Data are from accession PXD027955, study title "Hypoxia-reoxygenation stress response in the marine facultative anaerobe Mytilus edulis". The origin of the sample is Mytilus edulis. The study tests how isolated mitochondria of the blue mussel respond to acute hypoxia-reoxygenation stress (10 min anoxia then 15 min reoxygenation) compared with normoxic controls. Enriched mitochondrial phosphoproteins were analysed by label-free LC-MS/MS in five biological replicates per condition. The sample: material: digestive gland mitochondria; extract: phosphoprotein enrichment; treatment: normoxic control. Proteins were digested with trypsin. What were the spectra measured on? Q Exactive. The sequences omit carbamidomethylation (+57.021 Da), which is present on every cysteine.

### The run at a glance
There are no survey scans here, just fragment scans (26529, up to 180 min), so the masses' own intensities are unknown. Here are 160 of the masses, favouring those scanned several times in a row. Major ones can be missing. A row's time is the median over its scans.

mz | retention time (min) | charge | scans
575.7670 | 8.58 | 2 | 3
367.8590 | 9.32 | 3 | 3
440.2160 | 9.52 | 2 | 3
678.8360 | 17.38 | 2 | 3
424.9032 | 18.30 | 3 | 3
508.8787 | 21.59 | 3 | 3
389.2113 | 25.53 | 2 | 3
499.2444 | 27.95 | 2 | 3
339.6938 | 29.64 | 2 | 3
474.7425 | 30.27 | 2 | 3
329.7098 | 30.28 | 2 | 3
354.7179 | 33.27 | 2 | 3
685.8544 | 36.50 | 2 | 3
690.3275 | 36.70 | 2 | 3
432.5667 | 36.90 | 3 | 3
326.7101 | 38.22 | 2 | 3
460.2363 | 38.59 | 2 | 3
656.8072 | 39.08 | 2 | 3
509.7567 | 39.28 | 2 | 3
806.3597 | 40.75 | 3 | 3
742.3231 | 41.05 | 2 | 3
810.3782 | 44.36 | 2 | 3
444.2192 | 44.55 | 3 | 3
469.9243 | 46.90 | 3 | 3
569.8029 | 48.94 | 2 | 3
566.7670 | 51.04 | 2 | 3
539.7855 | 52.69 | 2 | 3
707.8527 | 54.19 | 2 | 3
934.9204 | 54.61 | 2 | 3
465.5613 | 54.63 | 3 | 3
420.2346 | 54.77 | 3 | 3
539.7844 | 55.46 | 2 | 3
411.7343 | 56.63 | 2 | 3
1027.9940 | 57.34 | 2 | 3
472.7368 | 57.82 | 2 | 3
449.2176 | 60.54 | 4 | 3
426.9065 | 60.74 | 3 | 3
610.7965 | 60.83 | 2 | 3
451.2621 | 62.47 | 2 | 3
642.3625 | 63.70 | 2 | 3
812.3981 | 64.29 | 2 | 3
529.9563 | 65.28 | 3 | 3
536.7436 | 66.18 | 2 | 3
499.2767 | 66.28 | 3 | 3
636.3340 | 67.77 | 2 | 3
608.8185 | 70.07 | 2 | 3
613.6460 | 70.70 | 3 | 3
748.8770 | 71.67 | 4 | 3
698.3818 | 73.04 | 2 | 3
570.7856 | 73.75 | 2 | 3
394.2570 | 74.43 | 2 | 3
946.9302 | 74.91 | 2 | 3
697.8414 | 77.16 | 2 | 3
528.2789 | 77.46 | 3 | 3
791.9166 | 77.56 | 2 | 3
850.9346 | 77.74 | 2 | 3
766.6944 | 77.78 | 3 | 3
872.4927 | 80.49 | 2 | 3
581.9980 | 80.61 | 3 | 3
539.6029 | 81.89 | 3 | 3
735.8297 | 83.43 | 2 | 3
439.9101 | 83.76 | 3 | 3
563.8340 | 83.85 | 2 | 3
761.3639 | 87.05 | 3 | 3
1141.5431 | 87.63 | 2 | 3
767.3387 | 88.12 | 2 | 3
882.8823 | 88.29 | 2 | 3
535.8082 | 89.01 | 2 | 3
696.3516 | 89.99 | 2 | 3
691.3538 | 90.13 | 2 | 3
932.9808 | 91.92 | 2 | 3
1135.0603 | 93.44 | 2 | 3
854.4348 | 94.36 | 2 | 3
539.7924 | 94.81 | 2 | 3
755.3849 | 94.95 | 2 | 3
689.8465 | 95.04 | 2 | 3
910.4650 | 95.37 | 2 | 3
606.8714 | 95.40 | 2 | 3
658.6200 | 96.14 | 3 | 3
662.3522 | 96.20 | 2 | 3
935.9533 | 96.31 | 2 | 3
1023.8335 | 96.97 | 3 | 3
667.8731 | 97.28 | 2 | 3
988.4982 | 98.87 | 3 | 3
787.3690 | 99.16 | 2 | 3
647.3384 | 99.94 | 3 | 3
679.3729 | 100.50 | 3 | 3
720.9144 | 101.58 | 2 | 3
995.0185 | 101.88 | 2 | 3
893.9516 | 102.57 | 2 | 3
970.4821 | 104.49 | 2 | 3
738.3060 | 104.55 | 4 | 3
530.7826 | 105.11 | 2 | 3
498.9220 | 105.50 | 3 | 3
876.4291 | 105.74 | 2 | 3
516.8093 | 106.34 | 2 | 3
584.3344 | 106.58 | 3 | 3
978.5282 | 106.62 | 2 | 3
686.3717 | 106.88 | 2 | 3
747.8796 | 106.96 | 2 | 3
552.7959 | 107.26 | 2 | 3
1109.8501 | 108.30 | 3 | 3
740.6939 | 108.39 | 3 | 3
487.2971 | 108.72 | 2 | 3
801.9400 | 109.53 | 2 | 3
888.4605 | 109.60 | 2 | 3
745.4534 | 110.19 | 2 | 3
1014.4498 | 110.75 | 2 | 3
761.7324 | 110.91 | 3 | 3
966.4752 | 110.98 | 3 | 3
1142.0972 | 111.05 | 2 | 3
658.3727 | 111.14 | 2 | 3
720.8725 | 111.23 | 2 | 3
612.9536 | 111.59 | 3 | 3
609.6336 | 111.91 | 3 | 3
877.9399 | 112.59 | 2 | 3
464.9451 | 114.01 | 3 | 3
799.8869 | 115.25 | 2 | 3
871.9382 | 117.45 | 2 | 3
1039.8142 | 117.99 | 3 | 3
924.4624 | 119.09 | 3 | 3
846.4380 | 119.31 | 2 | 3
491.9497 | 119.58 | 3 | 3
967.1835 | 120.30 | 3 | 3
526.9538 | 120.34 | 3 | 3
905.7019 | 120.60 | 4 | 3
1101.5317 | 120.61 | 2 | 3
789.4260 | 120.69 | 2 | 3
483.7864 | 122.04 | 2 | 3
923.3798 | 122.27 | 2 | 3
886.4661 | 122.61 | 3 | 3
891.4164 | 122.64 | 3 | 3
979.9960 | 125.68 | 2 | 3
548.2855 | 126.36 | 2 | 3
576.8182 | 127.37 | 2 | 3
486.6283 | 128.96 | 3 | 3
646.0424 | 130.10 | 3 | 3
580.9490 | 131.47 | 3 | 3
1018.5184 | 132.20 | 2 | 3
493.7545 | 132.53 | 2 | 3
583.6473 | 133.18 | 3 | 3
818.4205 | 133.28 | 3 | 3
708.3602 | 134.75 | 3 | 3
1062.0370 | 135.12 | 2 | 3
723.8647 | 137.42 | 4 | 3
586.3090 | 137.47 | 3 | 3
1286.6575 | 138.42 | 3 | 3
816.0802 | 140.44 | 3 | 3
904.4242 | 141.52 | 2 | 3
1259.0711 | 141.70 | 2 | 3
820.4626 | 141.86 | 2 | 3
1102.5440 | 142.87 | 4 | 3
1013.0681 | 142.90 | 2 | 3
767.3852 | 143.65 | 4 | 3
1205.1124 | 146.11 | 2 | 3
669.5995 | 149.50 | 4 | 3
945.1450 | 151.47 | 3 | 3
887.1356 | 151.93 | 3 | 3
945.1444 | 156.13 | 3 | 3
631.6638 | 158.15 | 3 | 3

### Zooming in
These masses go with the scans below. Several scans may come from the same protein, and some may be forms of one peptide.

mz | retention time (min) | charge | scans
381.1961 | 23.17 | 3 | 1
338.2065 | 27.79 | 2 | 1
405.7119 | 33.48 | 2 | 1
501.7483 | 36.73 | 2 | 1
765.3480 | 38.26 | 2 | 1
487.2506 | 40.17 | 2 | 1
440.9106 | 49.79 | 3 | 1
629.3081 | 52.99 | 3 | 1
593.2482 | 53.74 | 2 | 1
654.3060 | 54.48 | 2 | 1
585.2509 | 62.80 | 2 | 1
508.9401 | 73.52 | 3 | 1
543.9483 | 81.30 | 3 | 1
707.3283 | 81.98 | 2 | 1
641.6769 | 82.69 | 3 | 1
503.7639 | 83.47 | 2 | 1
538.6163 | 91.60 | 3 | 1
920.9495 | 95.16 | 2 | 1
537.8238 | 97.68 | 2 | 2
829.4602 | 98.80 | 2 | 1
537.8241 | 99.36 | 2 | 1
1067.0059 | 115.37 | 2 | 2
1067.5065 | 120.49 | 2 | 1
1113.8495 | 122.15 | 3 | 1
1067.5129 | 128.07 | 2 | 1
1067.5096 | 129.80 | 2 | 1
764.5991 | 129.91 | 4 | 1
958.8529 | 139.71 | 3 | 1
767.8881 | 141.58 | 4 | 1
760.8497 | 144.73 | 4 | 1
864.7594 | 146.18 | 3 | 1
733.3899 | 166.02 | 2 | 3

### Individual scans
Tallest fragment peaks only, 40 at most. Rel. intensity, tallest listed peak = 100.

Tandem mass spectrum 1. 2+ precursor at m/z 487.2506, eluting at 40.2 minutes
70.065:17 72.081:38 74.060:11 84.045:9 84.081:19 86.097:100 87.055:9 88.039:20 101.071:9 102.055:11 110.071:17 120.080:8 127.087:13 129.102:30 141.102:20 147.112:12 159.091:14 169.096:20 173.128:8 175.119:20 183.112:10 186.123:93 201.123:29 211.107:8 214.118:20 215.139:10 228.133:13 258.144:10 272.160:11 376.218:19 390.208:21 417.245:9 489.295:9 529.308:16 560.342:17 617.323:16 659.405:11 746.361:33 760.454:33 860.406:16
Suggested sequence: LNEEALER - near certain, 99%
Source protein: ATL (MEDL_2902, A0A8S3PUR0)
Ions assigned: 175.119 is y1+; 417.245 is y3+; 617.323 is y5+; 746.361 is y6+; 860.406 is y7+; 228.133 is b2+; 211.107 is b2-NH3+; 84.045 is E-H2O immonium; 86.097 is L/I immonium; 87.055 is N immonium; 102.055 is E immonium

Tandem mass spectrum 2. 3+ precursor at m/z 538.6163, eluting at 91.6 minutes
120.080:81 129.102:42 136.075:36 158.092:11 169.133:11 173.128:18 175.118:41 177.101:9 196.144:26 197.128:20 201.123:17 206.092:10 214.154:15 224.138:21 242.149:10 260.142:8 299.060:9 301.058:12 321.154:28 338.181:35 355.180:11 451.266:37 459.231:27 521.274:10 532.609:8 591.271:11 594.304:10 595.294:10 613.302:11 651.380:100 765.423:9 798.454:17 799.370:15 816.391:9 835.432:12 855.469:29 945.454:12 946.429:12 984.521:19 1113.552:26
Suggested sequence: QLMKEEGFLSLYR - near certain, 99%
Source protein: SLC25A20_29 (MEDL_25541, A0A8S3RPJ2)
Ions assigned: 175.118 is y1+; 338.181 is y2+; 451.266 is y3+; 651.380 is y5+; 798.454 is y6+; 855.469 is y7+; 984.521 is y8+; 1113.552 is y9+; 242.149 is b2+; 816.391 is b7+; 158.092 is y1-NH3+; 321.154 is y2-NH3+; 521.274 is y4-NH3+; 224.138 is b2-H2O+; 355.180 is b3-H2O+; 613.302 is b5-NH3+; 799.370 is b7-NH3+; 945.454 is b8-H2O+; 946.429 is b8-NH3+; 214.154 is a2+; 532.609 is prec-H2O+++; 173.128 is internal LS-CO; 201.123 is internal LS; 260.142 is internal MK; 120.080 is F immonium; 136.075 is Y immonium

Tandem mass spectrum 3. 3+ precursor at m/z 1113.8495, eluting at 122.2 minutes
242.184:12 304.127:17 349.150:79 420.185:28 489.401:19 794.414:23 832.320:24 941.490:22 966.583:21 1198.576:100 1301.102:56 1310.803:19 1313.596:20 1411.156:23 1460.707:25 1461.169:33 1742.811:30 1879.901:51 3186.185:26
Suggested sequence: SNFAVGYSTGDFTLHTN[Deamidated]VNDGAEFGASIYQR - toss-up, 55%; or SNFAVGYSTGDFTLHTNVN[Deamidated]DGAEFGASIYQR - long shot, 25%
These differ only in where the modification sits.
Source protein: VDAC2 (MEDL_32492, A0A8S3SPQ5)
Ions assigned (top candidate): 794.414 is y7+; 941.490 is y8+; 1198.576 is y11+; 1313.596 is y12+; 1742.811 is y16+; 1301.102 is y24++; 1411.156 is y26++; 349.150 is b3+; 420.185 is b4+

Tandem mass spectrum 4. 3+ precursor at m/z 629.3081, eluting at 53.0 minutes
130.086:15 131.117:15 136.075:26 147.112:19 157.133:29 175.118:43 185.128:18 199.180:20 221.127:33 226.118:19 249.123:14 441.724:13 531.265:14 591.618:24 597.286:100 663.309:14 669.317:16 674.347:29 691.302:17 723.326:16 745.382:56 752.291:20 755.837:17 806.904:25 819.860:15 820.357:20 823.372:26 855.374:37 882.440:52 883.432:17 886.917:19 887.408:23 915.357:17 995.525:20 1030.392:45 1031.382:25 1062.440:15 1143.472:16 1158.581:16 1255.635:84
Suggested sequence: ICGGDKPYLHAEQLER - very likely, 90%
Source protein: ATL (MEDL_2902, A0A8S3PUR0)
Ions assigned: 175.118 is y1+; 674.347 is y5+; 745.382 is y6+; 882.440 is y7+; 441.724 is y7++; 995.525 is y8+; 1158.581 is y9+; 1255.635 is y10+; 806.904 is y14++; 886.917 is y15++; 591.618 is y15+++; 136.075 is Y immonium

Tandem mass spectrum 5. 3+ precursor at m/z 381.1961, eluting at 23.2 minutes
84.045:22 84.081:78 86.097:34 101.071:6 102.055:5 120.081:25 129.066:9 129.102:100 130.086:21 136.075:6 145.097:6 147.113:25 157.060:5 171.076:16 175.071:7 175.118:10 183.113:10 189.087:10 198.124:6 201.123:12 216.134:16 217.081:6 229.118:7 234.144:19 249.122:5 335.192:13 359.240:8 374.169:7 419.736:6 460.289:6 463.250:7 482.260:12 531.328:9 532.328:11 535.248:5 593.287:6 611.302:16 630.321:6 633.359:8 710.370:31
Suggested sequence: TDSKVEFTSK - near certain, 99%
Source protein: VDAC2 (MEDL_32492, A0A8S3SPQ5)
Ions assigned: 147.113 is y1+; 234.144 is y2+; 335.192 is y3+; 482.260 is y4+; 611.302 is y5+; 710.370 is y6+; 419.736 is y7++; 463.250 is y8++; 217.081 is b2+; 129.102 is y1-H2O+; 130.086 is y1-NH3+; 216.134 is y2-H2O+; 593.287 is y5-H2O+; 189.087 is a2+; 84.045 is E-H2O immonium; 84.081 is K-NH3 immonium; 102.055 is E immonium; 120.081 is F immonium

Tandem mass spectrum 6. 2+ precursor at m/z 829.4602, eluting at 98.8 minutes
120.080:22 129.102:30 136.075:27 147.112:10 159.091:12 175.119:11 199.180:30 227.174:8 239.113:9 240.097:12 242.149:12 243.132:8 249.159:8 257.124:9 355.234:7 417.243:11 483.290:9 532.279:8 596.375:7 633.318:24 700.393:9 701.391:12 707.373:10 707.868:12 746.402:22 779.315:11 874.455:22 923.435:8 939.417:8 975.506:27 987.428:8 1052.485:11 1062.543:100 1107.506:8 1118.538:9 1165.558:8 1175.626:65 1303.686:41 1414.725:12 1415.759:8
Suggested sequence: LIQQLSTQITDLER - near certain, 99%
Source protein: RUN domain-containing protein 1 (MEDL_37790, A0A8S3SYB6)
Ions assigned: 175.119 is y1+; 417.243 is y3+; 532.279 is y4+; 633.318 is y5+; 746.402 is y6+; 874.455 is y7+; 975.506 is y8+; 1062.543 is y9+; 1175.626 is y10+; 1303.686 is y11+; 227.174 is b2+; 355.234 is b3+; 483.290 is b4+; 596.375 is b5+; 1414.725 is y12-NH3+; 707.373 is y12-H2O++; 707.868 is y12-NH3++; 199.180 is a2+; 242.149 is internal IQ; 243.132 is internal LE; 257.124 is internal QQ

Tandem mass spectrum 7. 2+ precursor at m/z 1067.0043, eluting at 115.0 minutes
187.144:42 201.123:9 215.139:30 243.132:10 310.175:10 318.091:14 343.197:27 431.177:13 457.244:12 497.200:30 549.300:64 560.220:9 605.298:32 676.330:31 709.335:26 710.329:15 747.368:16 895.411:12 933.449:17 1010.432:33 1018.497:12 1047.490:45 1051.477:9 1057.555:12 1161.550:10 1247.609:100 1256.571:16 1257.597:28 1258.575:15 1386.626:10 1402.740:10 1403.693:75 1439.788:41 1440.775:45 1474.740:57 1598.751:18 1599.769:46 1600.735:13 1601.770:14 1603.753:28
Suggested sequence: VSDDLEAGVSLNWAAGSNATR - very likely, 90%
Source protein: VDAC2 (MEDL_32492, A0A8S3SPQ5)
Ions assigned: 605.298 is y6+; 676.330 is y7+; 747.368 is y8+; 933.449 is y9+; 1047.490 is y10+; 1247.609 is y12+; 1403.693 is y14+; 1474.740 is y15+; 1603.753 is y16+; 1386.626 is b13+; 318.091 is internal SDD; 431.177 is internal SDDL

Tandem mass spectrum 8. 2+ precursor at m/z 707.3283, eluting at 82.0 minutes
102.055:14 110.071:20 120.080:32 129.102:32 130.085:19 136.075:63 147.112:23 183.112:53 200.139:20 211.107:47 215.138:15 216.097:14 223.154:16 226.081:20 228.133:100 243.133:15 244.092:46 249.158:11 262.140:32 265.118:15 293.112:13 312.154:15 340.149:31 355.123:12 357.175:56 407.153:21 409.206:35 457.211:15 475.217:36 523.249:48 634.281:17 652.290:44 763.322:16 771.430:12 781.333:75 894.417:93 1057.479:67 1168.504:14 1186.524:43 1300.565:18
Suggested sequence: LNEYLEENFDK - likely, 75%
Ions assigned: 147.112 is y1+; 262.140 is y2+; 409.206 is y3+; 523.249 is y4+; 652.290 is y5+; 781.333 is y6+; 894.417 is y7+; 1057.479 is y8+; 1186.524 is y9+; 1300.565 is y10+; 228.133 is b2+; 357.175 is b3+; 129.102 is y1-H2O+; 130.085 is y1-NH3+; 634.281 is y5-H2O+; 763.322 is y6-H2O+; 1168.504 is y9-H2O+; 211.107 is b2-NH3+; 340.149 is b3-NH3+; 200.139 is a2+; 215.138 is internal LE-CO; 216.097 is internal NE-CO; 226.081 is internal NE-H2O; 243.133 is internal LE; 244.092 is internal NE; 265.118 is internal EY-CO; 293.112 is internal EY; 407.153 is internal NEY; 102.055 is E immonium; 120.080 is F immonium; 136.075 is Y immonium

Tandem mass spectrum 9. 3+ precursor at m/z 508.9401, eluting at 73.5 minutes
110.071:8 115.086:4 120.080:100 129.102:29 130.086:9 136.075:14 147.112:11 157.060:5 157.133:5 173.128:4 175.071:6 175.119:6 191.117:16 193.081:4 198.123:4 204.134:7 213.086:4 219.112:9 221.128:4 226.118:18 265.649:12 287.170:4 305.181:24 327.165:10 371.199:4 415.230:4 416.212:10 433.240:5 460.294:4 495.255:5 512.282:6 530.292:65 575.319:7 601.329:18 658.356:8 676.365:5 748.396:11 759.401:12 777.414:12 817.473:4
Suggested sequence: KLAFDTTFAPQTGK - near certain, 99%
Source protein: VDAC2 (MEDL_32492, A0A8S3SPQ5)
Ions assigned: 147.112 is y1+; 204.134 is y2+; 305.181 is y3+; 433.240 is y4+; 530.292 is y5+; 265.649 is y5++; 601.329 is y6+; 748.396 is y7+; 460.294 is b4+; 575.319 is b5+; 676.365 is b6+; 777.414 is b7+; 129.102 is y1-H2O+; 130.086 is y1-NH3+; 287.170 is y3-H2O+; 415.230 is y4-H2O+; 416.212 is y4-NH3+; 512.282 is y5-H2O+; 658.356 is b6-H2O+; 759.401 is b7-H2O+; 191.117 is internal AF-CO; 198.123 is internal PQ-CO; 219.112 is internal AF; 226.118 is internal PQ; 327.165 is internal PQT; 120.080 is F immonium

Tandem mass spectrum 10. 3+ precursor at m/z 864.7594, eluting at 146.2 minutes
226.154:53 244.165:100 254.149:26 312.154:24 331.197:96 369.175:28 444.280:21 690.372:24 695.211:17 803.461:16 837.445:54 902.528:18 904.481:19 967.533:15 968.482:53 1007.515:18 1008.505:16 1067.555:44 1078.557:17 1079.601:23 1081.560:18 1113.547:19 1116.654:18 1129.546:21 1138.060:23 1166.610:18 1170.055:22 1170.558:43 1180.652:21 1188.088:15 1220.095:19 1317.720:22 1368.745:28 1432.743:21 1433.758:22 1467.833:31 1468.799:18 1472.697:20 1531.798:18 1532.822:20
Suggested sequence: GPVDEDGDYIVDHTIVM[Oxidation]YLISPK - near certain, 99%
Source protein: SCO1 (MEDL_19602, A0A8S3REI6)
Ions assigned: 244.165 is y2+; 331.197 is y3+; 444.280 is y4+; 1079.601 is y9+; 1180.652 is y10+; 1317.720 is y11+; 1432.743 is y12+; 1531.798 is y13+; 904.481 is y15++; 1170.055 is y20++; 254.149 is b3+; 369.175 is b4+; 803.461 is y7-CH4SO+; 902.528 is y8-CH4SO+; 1116.654 is y10-CH4SO+; 1368.745 is y12-CH4SO+; 1138.060 is y20-CH4SO++; 226.154 is a3+; 312.154 is internal PVD; 1170.558 is y20++ 13C; 1433.758 is y12+ 13C

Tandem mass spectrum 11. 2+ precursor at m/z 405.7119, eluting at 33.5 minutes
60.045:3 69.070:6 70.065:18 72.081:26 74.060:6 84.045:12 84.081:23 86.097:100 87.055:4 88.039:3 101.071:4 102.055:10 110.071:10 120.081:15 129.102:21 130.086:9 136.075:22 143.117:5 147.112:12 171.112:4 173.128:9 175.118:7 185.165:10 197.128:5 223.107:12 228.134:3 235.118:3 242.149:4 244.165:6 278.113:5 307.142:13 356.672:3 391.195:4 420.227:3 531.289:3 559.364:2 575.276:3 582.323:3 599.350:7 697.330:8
Suggested sequence: IGGYICK - near certain, 99%
Source protein: MRC (MEDL_2857, A0A8S3PUL7)
Ions assigned: 147.112 is y1+; 307.142 is y2+; 420.227 is y3+; 697.330 is y6+; 171.112 is b2+; 228.134 is b3+; 391.195 is b4+; 129.102 is y1-H2O+; 130.086 is y1-NH3+; 143.117 is a2+; 278.113 is internal GGY; 84.081 is K-NH3 immonium; 86.097 is L/I immonium; 136.075 is Y immonium

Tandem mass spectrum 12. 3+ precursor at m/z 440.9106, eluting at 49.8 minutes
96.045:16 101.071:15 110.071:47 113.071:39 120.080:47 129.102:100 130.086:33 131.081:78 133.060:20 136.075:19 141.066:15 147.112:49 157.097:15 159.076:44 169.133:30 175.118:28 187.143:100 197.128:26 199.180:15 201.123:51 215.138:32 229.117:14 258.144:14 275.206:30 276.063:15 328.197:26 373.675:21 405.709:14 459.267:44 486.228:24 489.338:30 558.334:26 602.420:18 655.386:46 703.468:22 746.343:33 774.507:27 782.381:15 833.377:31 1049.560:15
Suggested sequence: GTIDCATITIKK - near certain, 99%
Source protein: SLC25A20_29 (MEDL_25541, A0A8S3RPJ2)
Ions assigned: 147.112 is y1+; 275.206 is y2+; 489.338 is y4+; 602.420 is y5+; 703.468 is y6+; 774.507 is y7+; 1049.560 is y9+; 159.076 is b2+; 129.102 is y1-H2O+; 130.086 is y1-NH3+; 141.066 is b2-H2O+; 131.081 is a2+

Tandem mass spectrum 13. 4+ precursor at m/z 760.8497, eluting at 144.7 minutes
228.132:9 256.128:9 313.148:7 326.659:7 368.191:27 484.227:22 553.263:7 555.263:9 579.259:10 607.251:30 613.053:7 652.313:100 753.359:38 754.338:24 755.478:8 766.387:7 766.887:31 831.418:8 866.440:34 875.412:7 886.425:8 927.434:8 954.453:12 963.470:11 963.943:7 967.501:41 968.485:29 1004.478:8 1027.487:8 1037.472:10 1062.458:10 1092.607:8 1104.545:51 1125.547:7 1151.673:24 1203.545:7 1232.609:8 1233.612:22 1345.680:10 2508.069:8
Suggested sequence: DVPASGMYFM[Oxidation]TYEWLQHTLTPAGHDR with an M+1 precursor - toss-up, 45%; or DVPASGM[Oxidation]YFMTYEWLQHTLTPAGHDR with an M+1 precursor - toss-up, 45%
These differ only in where the modification sits.
Source protein: SLC25A20_29 (MEDL_25541, A0A8S3RPJ2)
Ions assigned (top candidate): 484.227 is y4+; 555.263 is y5+; 652.313 is y6+; 326.659 is y6++; 753.359 is y7+; 866.440 is y8+; 967.501 is y9+; 1104.545 is y10+; 1232.609 is y11+; 1345.680 is y12+; 766.387 is y13++; 954.453 is y16-NH3++; 1027.487 is y17-H2O++; 256.128 is internal PAS; 313.148 is internal PASG; 607.251 is internal PASGMY; 766.887 is y13++ 13C; 1233.612 is y11+ 13C

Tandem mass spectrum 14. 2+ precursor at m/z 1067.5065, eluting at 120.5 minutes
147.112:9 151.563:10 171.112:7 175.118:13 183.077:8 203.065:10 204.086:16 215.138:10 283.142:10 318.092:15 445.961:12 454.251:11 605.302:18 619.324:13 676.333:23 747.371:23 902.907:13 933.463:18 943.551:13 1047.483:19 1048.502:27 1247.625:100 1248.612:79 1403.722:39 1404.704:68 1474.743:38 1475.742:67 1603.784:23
Compared with scan 7, the neutral mass is about 1.00 Da heavier. Shared peaks include scan 7's y6+, y7+, y8+ and y9+. Shifted by that mass: that scan's y10+ to 1048.502, y12+ to 1248.612, y14+ to 1404.704, y15+ to 1475.742.
Suggested sequence: VSDDLEAGVSLN[Deamidated]WAAGSNATR - likely, 70%; or VSDDLEAGVSLNWAAGSNATR with an M+1 precursor - long shot, 10%
The 1 Da shift has two readings: isotope or deamidation.
Source protein: VDAC2 (MEDL_32492, A0A8S3SPQ5), if the peptide is right
Ions assigned (top candidate): 175.118 is y1+; 605.302 is y6+; 676.333 is y7+; 747.371 is y8+; 933.463 is y9+; 1048.502 is y10+; 1248.612 is y12+; 1404.704 is y14+; 1475.742 is y15+

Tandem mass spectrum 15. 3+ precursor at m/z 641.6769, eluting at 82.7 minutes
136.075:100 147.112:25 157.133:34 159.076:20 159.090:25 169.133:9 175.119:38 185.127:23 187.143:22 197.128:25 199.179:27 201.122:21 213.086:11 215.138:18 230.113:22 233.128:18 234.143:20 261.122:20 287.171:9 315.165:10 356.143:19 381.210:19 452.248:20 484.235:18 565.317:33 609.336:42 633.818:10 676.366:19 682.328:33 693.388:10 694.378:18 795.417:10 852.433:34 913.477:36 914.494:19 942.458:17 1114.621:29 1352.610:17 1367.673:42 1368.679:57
Suggested sequence: IASGVKPEEVGYQLAFSK - very likely, 90%
Source protein: EXOC1 (MEDL_20355, A0A8S3RGS6)
Ions assigned: 147.112 is y1+; 234.143 is y2+; 381.210 is y3+; 452.248 is y4+; 693.388 is y6+; 913.477 is y8+; 1367.673 is y12+; 185.127 is b2+; 676.366 is y6-NH3+; 157.133 is a2+; 315.165 is internal ASGV; 356.143 is internal PEE; 484.235 is internal KPEE; 136.075 is Y immonium; 1368.679 is y12+ 13C

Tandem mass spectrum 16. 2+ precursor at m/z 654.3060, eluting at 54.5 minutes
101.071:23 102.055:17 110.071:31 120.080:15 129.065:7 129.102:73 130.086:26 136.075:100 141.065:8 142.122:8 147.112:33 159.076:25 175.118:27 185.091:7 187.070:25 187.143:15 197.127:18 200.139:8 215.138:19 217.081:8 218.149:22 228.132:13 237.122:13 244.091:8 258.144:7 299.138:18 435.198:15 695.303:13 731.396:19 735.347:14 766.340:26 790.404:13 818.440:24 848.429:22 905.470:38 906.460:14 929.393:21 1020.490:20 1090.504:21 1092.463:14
Suggested sequence: GETDSSSLENIR - near certain, 98%
Source protein: IQSEC (MEDL_16, A0A8S3PNU9)
Ions assigned: 175.118 is y1+; 731.396 is y6+; 818.440 is y7+; 905.470 is y8+; 1020.490 is y9+; 187.070 is b2+; 159.076 is a2+; 102.055 is E immonium
Probably mixed in: LTYYAMSNSEK (2+, m/z 653.80): 147.112 is y1+; 215.138 is b2+; 695.303 is y6+; 766.340 is y7+; 929.393 is y8+; 1092.463 is y9+

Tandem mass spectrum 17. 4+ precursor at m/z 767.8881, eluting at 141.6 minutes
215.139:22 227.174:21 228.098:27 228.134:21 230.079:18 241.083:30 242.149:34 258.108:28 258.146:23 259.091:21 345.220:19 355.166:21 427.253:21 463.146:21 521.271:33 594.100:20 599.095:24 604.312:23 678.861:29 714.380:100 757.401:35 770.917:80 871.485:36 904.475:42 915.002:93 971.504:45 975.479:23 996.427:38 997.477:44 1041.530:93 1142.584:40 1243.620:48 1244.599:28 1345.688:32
Suggested sequence: QLEEEQEQLNSSLLALTTHFAHVQFR - very likely, 90%
Source protein: RUN domain-containing protein 1 (MEDL_37790, A0A8S3SYB6)
Ions assigned: 757.401 is y6+; 904.475 is y7+; 1041.530 is y8+; 521.271 is y8++; 1142.584 is y9+; 1243.620 is y10+; 678.861 is y11++; 714.380 is y12++; 770.917 is y13++; 971.504 is y17++; 242.149 is b2+; 996.427 is b8-H2O+; 215.139 is internal LT; 227.174 is internal LL; 228.134 is internal LN; 241.083 is internal EE-H2O; 258.108 is internal EQ; 259.091 is internal EE

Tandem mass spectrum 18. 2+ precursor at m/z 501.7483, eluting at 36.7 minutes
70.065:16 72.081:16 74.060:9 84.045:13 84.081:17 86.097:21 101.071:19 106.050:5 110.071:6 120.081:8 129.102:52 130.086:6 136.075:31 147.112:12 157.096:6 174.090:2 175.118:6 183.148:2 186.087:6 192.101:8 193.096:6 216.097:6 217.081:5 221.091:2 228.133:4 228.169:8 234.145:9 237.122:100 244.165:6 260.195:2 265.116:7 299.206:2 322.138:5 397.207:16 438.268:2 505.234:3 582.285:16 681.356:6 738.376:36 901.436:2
Suggested sequence: TYGVGQYSK - near certain, 99%
Source protein: 26S proteasome regulatory subunit 7 (MEDL_42915, A0A8S3T990)
Ions assigned: 147.112 is y1+; 234.145 is y2+; 397.207 is y3+; 582.285 is y5+; 681.356 is y6+; 738.376 is y7+; 901.436 is y8+; 265.116 is b2+; 322.138 is b3+; 129.102 is y1-H2O+; 130.086 is y1-NH3+; 74.060 is a1+; 237.122 is a2+; 157.096 is internal GV; 186.087 is internal GQ; 193.096 is internal YG-CO; 221.091 is internal YG; 72.081 is V immonium; 84.045 is Q-NH3 immonium; 84.081 is K-NH3 immonium; 101.071 is Q immonium; 136.075 is Y immonium

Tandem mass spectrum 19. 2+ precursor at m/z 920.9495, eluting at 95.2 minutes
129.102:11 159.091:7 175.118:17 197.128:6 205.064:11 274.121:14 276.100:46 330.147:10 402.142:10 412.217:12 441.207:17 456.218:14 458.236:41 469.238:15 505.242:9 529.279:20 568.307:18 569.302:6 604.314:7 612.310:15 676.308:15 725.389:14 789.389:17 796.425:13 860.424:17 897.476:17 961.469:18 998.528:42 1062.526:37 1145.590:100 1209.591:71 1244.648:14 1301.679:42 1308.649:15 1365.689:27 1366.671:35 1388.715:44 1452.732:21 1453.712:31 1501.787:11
Suggested sequence: AGM[Oxidation]LSGVFTTAIM[Oxidation]APGER - near certain, 99%
Source protein: SLC25A20_29 (MEDL_25541, A0A8S3RPJ2)
Ions assigned: 175.118 is y1+; 458.236 is y4+; 529.279 is y5+; 676.308 is y6+; 789.389 is y7+; 860.424 is y8+; 961.469 is y9+; 1062.526 is y10+; 1209.591 is y11+; 1308.649 is y12+; 1365.689 is y13+; 1452.732 is y14+; 276.100 is b3+; 441.207 is y4-NH3+; 612.310 is y6-CH4SO+; 725.389 is y7-CH4SO+; 796.425 is y8-CH4SO+; 897.476 is y9-CH4SO+; 998.528 is y10-CH4SO+; 1145.590 is y11-CH4SO+; 1301.679 is y13-CH4SO+; 1388.715 is y14-CH4SO+; 412.217 is b5-CH4SO+; 469.238 is b6-CH4SO+; 568.307 is b7-CH4SO+; 205.064 is internal GM[Oxidation]

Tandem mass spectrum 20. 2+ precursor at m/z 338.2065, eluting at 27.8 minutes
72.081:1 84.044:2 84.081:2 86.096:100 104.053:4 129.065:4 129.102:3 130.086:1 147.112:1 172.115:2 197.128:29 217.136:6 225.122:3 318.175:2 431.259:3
Suggested sequence: no confident match

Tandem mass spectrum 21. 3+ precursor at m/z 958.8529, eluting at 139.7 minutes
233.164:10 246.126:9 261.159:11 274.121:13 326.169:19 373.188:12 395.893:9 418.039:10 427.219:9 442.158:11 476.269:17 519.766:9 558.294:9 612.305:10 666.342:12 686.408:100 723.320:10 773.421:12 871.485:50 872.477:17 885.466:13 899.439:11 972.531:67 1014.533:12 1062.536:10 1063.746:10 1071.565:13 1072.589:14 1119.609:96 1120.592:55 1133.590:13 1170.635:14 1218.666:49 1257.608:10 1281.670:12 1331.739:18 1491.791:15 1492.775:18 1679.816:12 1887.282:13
Suggested sequence: VSPVKDFIAGGVGGVCLVFTGQPLDTIK - very likely, 90%
Source protein: SLC25A20_29 (MEDL_25541, A0A8S3RPJ2)
Ions assigned: 476.269 is y4+; 686.408 is y6+; 871.485 is y8+; 972.531 is y9+; 1119.609 is y10+; 1218.666 is y11+; 1331.739 is y12+; 1491.791 is y13+; 773.421 is b7+; 1071.565 is b11+; 1170.635 is b12+; 233.164 is internal FI-CO; 246.126 is internal CL-CO; 261.159 is internal FI; 274.121 is internal CL; 326.169 is internal PLD; 373.188 is internal VCL; 427.219 is internal PLDT

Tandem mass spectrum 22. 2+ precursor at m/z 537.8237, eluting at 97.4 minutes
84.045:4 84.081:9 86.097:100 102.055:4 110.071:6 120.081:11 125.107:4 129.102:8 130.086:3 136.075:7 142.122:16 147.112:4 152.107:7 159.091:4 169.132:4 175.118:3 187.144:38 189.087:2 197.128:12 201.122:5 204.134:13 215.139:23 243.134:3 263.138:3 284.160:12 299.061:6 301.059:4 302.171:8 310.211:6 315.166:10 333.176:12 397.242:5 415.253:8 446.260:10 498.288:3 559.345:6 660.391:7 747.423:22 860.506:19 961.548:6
Suggested sequence: LTLSTLIEGK - near certain, 99%
Source protein: VDAC2 (MEDL_32492, A0A8S3SPQ5)
Ions assigned: 147.112 is y1+; 204.134 is y2+; 333.176 is y3+; 446.260 is y4+; 559.345 is y5+; 660.391 is y6+; 747.423 is y7+; 860.506 is y8+; 961.548 is y9+; 215.139 is b2+; 415.253 is b4+; 129.102 is y1-H2O+; 130.086 is y1-NH3+; 315.166 is y3-H2O+; 197.128 is b2-H2O+; 310.211 is b3-H2O+; 397.242 is b4-H2O+; 498.288 is b5-H2O+; 187.144 is a2+; 189.087 is internal ST; 201.122 is internal LS; 243.134 is internal IE; 284.160 is internal TLS-H2O; 302.171 is internal TLS; 84.045 is E-H2O immonium; 84.081 is K-NH3 immonium; 86.097 is L/I immonium; 102.055 is E immonium

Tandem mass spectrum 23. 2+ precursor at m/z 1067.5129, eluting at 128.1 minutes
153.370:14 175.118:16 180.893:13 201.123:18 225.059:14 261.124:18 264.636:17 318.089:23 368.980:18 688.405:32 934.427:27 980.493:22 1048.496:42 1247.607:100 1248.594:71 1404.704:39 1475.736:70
Relative to scan 7, this peptide measures about 1.02 Da heavier. Moved by the same mass: that scan's y10+ to 1048.496, y14+ to 1404.704, y15+ to 1475.736.
Suggested sequence: VSDDLEAGVSLNWAAGSN[Deamidated]ATR - likely, 70%
Source protein: VDAC2 (MEDL_32492, A0A8S3SPQ5), if the peptide is right
Ions assigned: 175.118 is y1+; 934.427 is y9+; 1048.496 is y10+; 1248.594 is y12+; 1404.704 is y14+; 1475.736 is y15+; 201.123 is internal SL

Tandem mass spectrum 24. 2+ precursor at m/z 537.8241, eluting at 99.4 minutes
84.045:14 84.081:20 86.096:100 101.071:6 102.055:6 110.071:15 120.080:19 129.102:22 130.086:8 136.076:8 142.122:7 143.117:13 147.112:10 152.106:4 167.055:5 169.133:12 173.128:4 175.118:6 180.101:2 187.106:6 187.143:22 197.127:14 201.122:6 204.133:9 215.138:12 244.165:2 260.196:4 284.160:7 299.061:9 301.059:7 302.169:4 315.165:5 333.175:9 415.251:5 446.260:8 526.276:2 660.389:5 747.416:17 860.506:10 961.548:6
The same precursor as scan 22, but 2 min later. The peaks in common include that scan's y1+, y2+, y3+, y4+, y6+, y7+, y8+ and y9+.
Suggested sequence: LTLSTLIEGK - near certain, 99%
Source protein: VDAC2 (MEDL_32492, A0A8S3SPQ5)
Ions assigned: 147.112 is y1+; 204.133 is y2+; 333.175 is y3+; 446.260 is y4+; 660.389 is y6+; 747.416 is y7+; 860.506 is y8+; 961.548 is y9+; 215.138 is b2+; 415.251 is b4+; 129.102 is y1-H2O+; 130.086 is y1-NH3+; 187.106 is y2-NH3+; 315.165 is y3-H2O+; 197.127 is b2-H2O+; 187.143 is a2+; 173.128 is internal LS-CO; 201.122 is internal LS; 284.160 is internal TLS-H2O; 302.169 is internal TLS; 84.045 is E-H2O immonium; 84.081 is K-NH3 immonium; 86.096 is L/I immonium; 102.055 is E immonium

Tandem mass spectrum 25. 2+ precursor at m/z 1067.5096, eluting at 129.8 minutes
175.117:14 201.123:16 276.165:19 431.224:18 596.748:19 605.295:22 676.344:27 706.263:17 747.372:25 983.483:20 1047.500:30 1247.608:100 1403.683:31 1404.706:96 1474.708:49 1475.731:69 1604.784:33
Suggested sequence: no reliable match

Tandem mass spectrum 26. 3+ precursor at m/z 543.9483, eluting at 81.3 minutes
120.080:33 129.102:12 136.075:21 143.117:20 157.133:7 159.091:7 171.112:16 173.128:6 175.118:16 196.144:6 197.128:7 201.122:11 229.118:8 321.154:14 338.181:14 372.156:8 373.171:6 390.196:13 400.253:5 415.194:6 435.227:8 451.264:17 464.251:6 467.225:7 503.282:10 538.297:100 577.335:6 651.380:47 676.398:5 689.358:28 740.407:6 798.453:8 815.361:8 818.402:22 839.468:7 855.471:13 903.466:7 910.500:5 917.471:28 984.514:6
Compared with scan 2, this peptide measures about 16.00 Da heavier. Shared peaks include that scan's y1+, y2+, y3+, y5+, y6+, y7+ and y8+.
Suggested sequence: QLM[Oxidation]KEEGFLSLYR - near certain, 99%
Source protein: SLC25A20_29 (MEDL_25541, A0A8S3RPJ2)
Ions assigned: 175.118 is y1+; 338.181 is y2+; 451.264 is y3+; 538.297 is y4+; 651.380 is y5+; 798.453 is y6+; 855.471 is y7+; 984.514 is y8+; 321.154 is y2-NH3+; 372.156 is b3-NH3+; 815.361 is b7-NH3+; 173.128 is internal LS-CO; 201.122 is internal LS; 120.080 is F immonium; 136.075 is Y immonium

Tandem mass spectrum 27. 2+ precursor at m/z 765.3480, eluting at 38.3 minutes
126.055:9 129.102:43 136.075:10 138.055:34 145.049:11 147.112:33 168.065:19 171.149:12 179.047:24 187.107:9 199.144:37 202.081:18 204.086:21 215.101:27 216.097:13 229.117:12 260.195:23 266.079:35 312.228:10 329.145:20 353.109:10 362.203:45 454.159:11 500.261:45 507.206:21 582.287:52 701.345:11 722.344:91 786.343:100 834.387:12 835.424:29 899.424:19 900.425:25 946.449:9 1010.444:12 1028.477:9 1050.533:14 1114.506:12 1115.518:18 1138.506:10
Suggested sequence: VN[Deamidated]NSSQIGM[Oxidation]GYSQK - near certain, 98%
Source protein: VDAC2 (MEDL_32492, A0A8S3SPQ5)
Ions assigned: 147.112 is y1+; 362.203 is y3+; 582.287 is y5+; 786.343 is y7+; 899.424 is y8+; 1114.506 is y10+; 215.101 is b2+; 329.145 is b3+; 129.102 is y1-H2O+; 722.344 is y7-CH4SO+; 835.424 is y8-CH4SO+; 187.107 is a2+; 136.075 is Y immonium

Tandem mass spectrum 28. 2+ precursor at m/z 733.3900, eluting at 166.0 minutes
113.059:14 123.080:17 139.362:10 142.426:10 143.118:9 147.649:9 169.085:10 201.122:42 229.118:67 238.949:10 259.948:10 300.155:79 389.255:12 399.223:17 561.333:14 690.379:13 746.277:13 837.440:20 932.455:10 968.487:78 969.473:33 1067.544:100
Suggested sequence: no peptide assigned

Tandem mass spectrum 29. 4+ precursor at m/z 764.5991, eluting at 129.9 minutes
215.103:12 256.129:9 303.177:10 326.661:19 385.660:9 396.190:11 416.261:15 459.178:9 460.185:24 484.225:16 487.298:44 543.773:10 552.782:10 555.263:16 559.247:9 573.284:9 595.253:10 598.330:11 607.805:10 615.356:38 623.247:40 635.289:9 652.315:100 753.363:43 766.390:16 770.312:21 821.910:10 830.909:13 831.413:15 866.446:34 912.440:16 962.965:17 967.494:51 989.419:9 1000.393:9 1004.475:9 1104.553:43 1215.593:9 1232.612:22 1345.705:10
Suggested sequence: DVPASGM[Oxidation]YFM[Oxidation]TYEWLQHTLTPAGHDR - near certain, 99%
Source protein: SLC25A20_29 (MEDL_25541, A0A8S3RPJ2)
Ions assigned: 484.225 is y4+; 555.263 is y5+; 652.315 is y6+; 326.661 is y6++; 753.363 is y7+; 866.446 is y8+; 967.494 is y9+; 1104.553 is y10+; 552.782 is y10++; 1232.612 is y11+; 1345.705 is y12+; 766.390 is y13++; 830.909 is y14++; 912.440 is y15++; 962.965 is y16++; 215.103 is b2+; 635.289 is y6-NH3+; 543.773 is y10-H2O++; 1215.593 is y11-NH3+; 607.805 is y11-H2O++; 821.910 is y14-H2O++; 256.129 is internal PAS; 460.185 is internal PASGM[Oxidation]; 623.247 is internal PASGM[Oxidation]Y; 831.413 is y14++ 13C

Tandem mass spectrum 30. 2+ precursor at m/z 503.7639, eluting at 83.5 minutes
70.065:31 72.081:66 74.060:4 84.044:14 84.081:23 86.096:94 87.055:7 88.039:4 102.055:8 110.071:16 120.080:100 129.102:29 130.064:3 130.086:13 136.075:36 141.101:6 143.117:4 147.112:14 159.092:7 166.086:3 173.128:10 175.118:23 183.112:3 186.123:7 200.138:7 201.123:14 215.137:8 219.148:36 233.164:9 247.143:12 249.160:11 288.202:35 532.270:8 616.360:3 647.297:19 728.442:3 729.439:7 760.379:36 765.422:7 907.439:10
Suggested sequence: VFLDEDLR - near certain, 99%
Source protein: Amine oxidase domain-containing protein (MEDL_37593, A0A8S3T1H9)
Ions assigned: 175.118 is y1+; 288.202 is y2+; 532.270 is y4+; 647.297 is y5+; 760.379 is y6+; 907.439 is y7+; 247.143 is b2+; 219.148 is a2+; 72.081 is V immonium; 84.044 is E-H2O immonium; 86.096 is L/I immonium; 88.039 is D immonium; 102.055 is E immonium; 120.080 is F immonium

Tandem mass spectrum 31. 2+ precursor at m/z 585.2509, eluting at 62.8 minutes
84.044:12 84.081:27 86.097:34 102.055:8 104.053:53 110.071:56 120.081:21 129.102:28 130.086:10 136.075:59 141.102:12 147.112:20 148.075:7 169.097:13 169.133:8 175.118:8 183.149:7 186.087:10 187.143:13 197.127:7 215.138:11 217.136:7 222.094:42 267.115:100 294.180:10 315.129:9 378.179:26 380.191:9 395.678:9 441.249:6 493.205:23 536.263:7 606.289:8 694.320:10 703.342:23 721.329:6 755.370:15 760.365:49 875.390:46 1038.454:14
Suggested sequence: MYDGPLDCAK - near certain, 99%
Source protein: SLC25A20_29 (MEDL_25541, A0A8S3RPJ2)
Ions assigned: 147.112 is y1+; 378.179 is y3+; 493.205 is y4+; 606.289 is y5+; 703.342 is y6+; 760.365 is y7+; 875.390 is y8+; 1038.454 is y9+; 129.102 is y1-H2O+; 130.086 is y1-NH3+; 267.115 is a2+; 84.081 is K-NH3 immonium; 86.097 is L/I immonium; 104.053 is M immonium; 136.075 is Y immonium

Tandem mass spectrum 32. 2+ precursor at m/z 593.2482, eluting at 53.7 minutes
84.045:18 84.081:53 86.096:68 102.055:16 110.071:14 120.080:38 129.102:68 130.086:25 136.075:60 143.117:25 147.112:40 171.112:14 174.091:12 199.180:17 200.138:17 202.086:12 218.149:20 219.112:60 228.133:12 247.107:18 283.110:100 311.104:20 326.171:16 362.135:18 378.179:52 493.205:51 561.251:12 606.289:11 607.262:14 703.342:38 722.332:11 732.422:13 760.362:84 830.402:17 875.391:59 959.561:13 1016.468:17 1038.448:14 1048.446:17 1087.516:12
Relative to scan 31, the neutral mass is about 15.99 Da heavier. The peaks in common include that scan's y1+, y3+, y4+, y5+, y6+, y7+, y8+ and y9+.
Suggested sequence: M[Oxidation]YDGPLDCAK - near certain, 99%
Source protein: SLC25A20_29 (MEDL_25541, A0A8S3RPJ2)
Ions assigned: 147.112 is y1+; 218.149 is y2+; 378.179 is y3+; 493.205 is y4+; 606.289 is y5+; 703.342 is y6+; 760.362 is y7+; 875.391 is y8+; 1038.448 is y9+; 311.104 is b2+; 129.102 is y1-H2O+; 130.086 is y1-NH3+; 200.138 is y2-H2O+; 247.107 is b2-CH4SO+; 362.135 is b3-CH4SO+; 283.110 is a2+; 561.251 is prec-CH4SO++; 326.171 is internal PLD; 84.081 is K-NH3 immonium; 86.096 is L/I immonium; 136.075 is Y immonium

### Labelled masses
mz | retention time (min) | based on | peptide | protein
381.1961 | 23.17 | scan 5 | TDSKVEFTSK | VDAC2 (A0A8S3SPQ5)
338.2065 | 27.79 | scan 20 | unknown | -
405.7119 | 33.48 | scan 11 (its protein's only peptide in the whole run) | IGGYICK | MRC (A0A8S3PUL7) (rests on one peptide)
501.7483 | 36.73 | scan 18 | TYGVGQYSK | 26S proteasome regulatory subunit 7 (A0A8S3T990)
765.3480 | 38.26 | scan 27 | VN[Deamidated]NSSQIGM[Oxidation]GYSQK | VDAC2 (A0A8S3SPQ5)
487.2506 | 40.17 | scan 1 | LNEEALER | ATL (A0A8S3PUR0)
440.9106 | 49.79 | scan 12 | GTIDCATITIKK | SLC25A20_29 (A0A8S3RPJ2)
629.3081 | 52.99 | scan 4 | ICGGDKPYLHAEQLER | ATL (A0A8S3PUR0)
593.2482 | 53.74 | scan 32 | M[Oxidation]YDGPLDCAK | SLC25A20_29 (A0A8S3RPJ2)
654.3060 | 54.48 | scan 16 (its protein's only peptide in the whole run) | GETDSSSLENIR | IQSEC (A0A8S3PNU9) (rests on one peptide)
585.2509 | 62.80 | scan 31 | MYDGPLDCAK | SLC25A20_29 (A0A8S3RPJ2)
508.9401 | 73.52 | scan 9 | KLAFDTTFAPQTGK | VDAC2 (A0A8S3SPQ5)
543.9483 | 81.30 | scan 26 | QLM[Oxidation]KEEGFLSLYR | SLC25A20_29 (A0A8S3RPJ2)
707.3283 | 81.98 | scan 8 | LNEYLEENFDK (uncertain) | -
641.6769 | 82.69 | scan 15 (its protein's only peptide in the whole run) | IASGVKPEEVGYQLAFSK | EXOC1 (A0A8S3RGS6) (rests on one peptide)
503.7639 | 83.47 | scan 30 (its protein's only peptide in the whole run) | VFLDEDLR | Amine oxidase domain-containing protein (A0A8S3T1H9) (rests on one peptide)
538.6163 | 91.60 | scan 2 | QLMKEEGFLSLYR | SLC25A20_29 (A0A8S3RPJ2)
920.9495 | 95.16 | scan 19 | AGM[Oxidation]LSGVFTTAIM[Oxidation]APGER | SLC25A20_29 (A0A8S3RPJ2)
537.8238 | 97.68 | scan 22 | LTLSTLIEGK | VDAC2 (A0A8S3SPQ5)
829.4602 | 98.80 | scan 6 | LIQQLSTQITDLER | RUN domain-containing protein 1 (A0A8S3SYB6)
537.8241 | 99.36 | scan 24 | LTLSTLIEGK | VDAC2 (A0A8S3SPQ5)
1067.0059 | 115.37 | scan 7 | VSDDLEAGVSLNWAAGSNATR | VDAC2 (A0A8S3SPQ5)
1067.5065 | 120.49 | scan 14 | VSDDLEAGVSLN[Deamidated]WAAGSNATR (uncertain) | VDAC2 (A0A8S3SPQ5), if the peptide is right
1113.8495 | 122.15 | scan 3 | SNFAVGYSTGDFTLHTN[Deamidated]VNDGAEFGASIYQR (site uncertain) | VDAC2 (A0A8S3SPQ5)
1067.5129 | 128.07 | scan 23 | VSDDLEAGVSLNWAAGSN[Deamidated]ATR (uncertain) | VDAC2 (A0A8S3SPQ5), if the peptide is right
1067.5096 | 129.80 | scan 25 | unknown | -
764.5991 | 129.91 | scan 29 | DVPASGM[Oxidation]YFM[Oxidation]TYEWLQHTLTPAGHDR | SLC25A20_29 (A0A8S3RPJ2)
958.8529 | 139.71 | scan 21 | VSPVKDFIAGGVGGVCLVFTGQPLDTIK | SLC25A20_29 (A0A8S3RPJ2)
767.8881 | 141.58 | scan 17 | QLEEEQEQLNSSLLALTTHFAHVQFR | RUN domain-containing protein 1 (A0A8S3SYB6)
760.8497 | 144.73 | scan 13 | DVPASGMYFM[Oxidation]TYEWLQHTLTPAGHDR with an M+1 precursor (site uncertain) | SLC25A20_29 (A0A8S3RPJ2)
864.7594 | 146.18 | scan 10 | GPVDEDGDYIVDHTIVM[Oxidation]YLISPK | SCO1 (A0A8S3REI6)
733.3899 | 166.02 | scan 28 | unknown | -

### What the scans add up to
- Scans 1 and 4: 2 peptides of ATL (MEDL_2902, A0A8S3PUR0). These scans cover residues 33-40 and 334-349 of its 508 residues.
- Scans 2, 12, 13, 19, 21, 26, 29, 31 and 32: 6 peptides of SLC25A20_29 (MEDL_25541, A0A8S3RPJ2). These scans cover residues 5-32, 51-62, 113-130, 145-154, 176-201 and 252-264 of its 298 residues.
- Scans 3, 5, 7, 9, 22, 24 and 27: 6 peptides of VDAC2 (MEDL_32492, A0A8S3SPQ5). These scans cover residues 73-82, 134-147, 205-256, 275-288 and 295-304 of its 321 residues. Scans 14 and 23 may belong here too.
- Scans 6 and 17: 2 peptides of RUN domain-containing protein 1 (MEDL_37790, A0A8S3SYB6). These scans cover residues 69-94 and 237-250 of its 584 residues.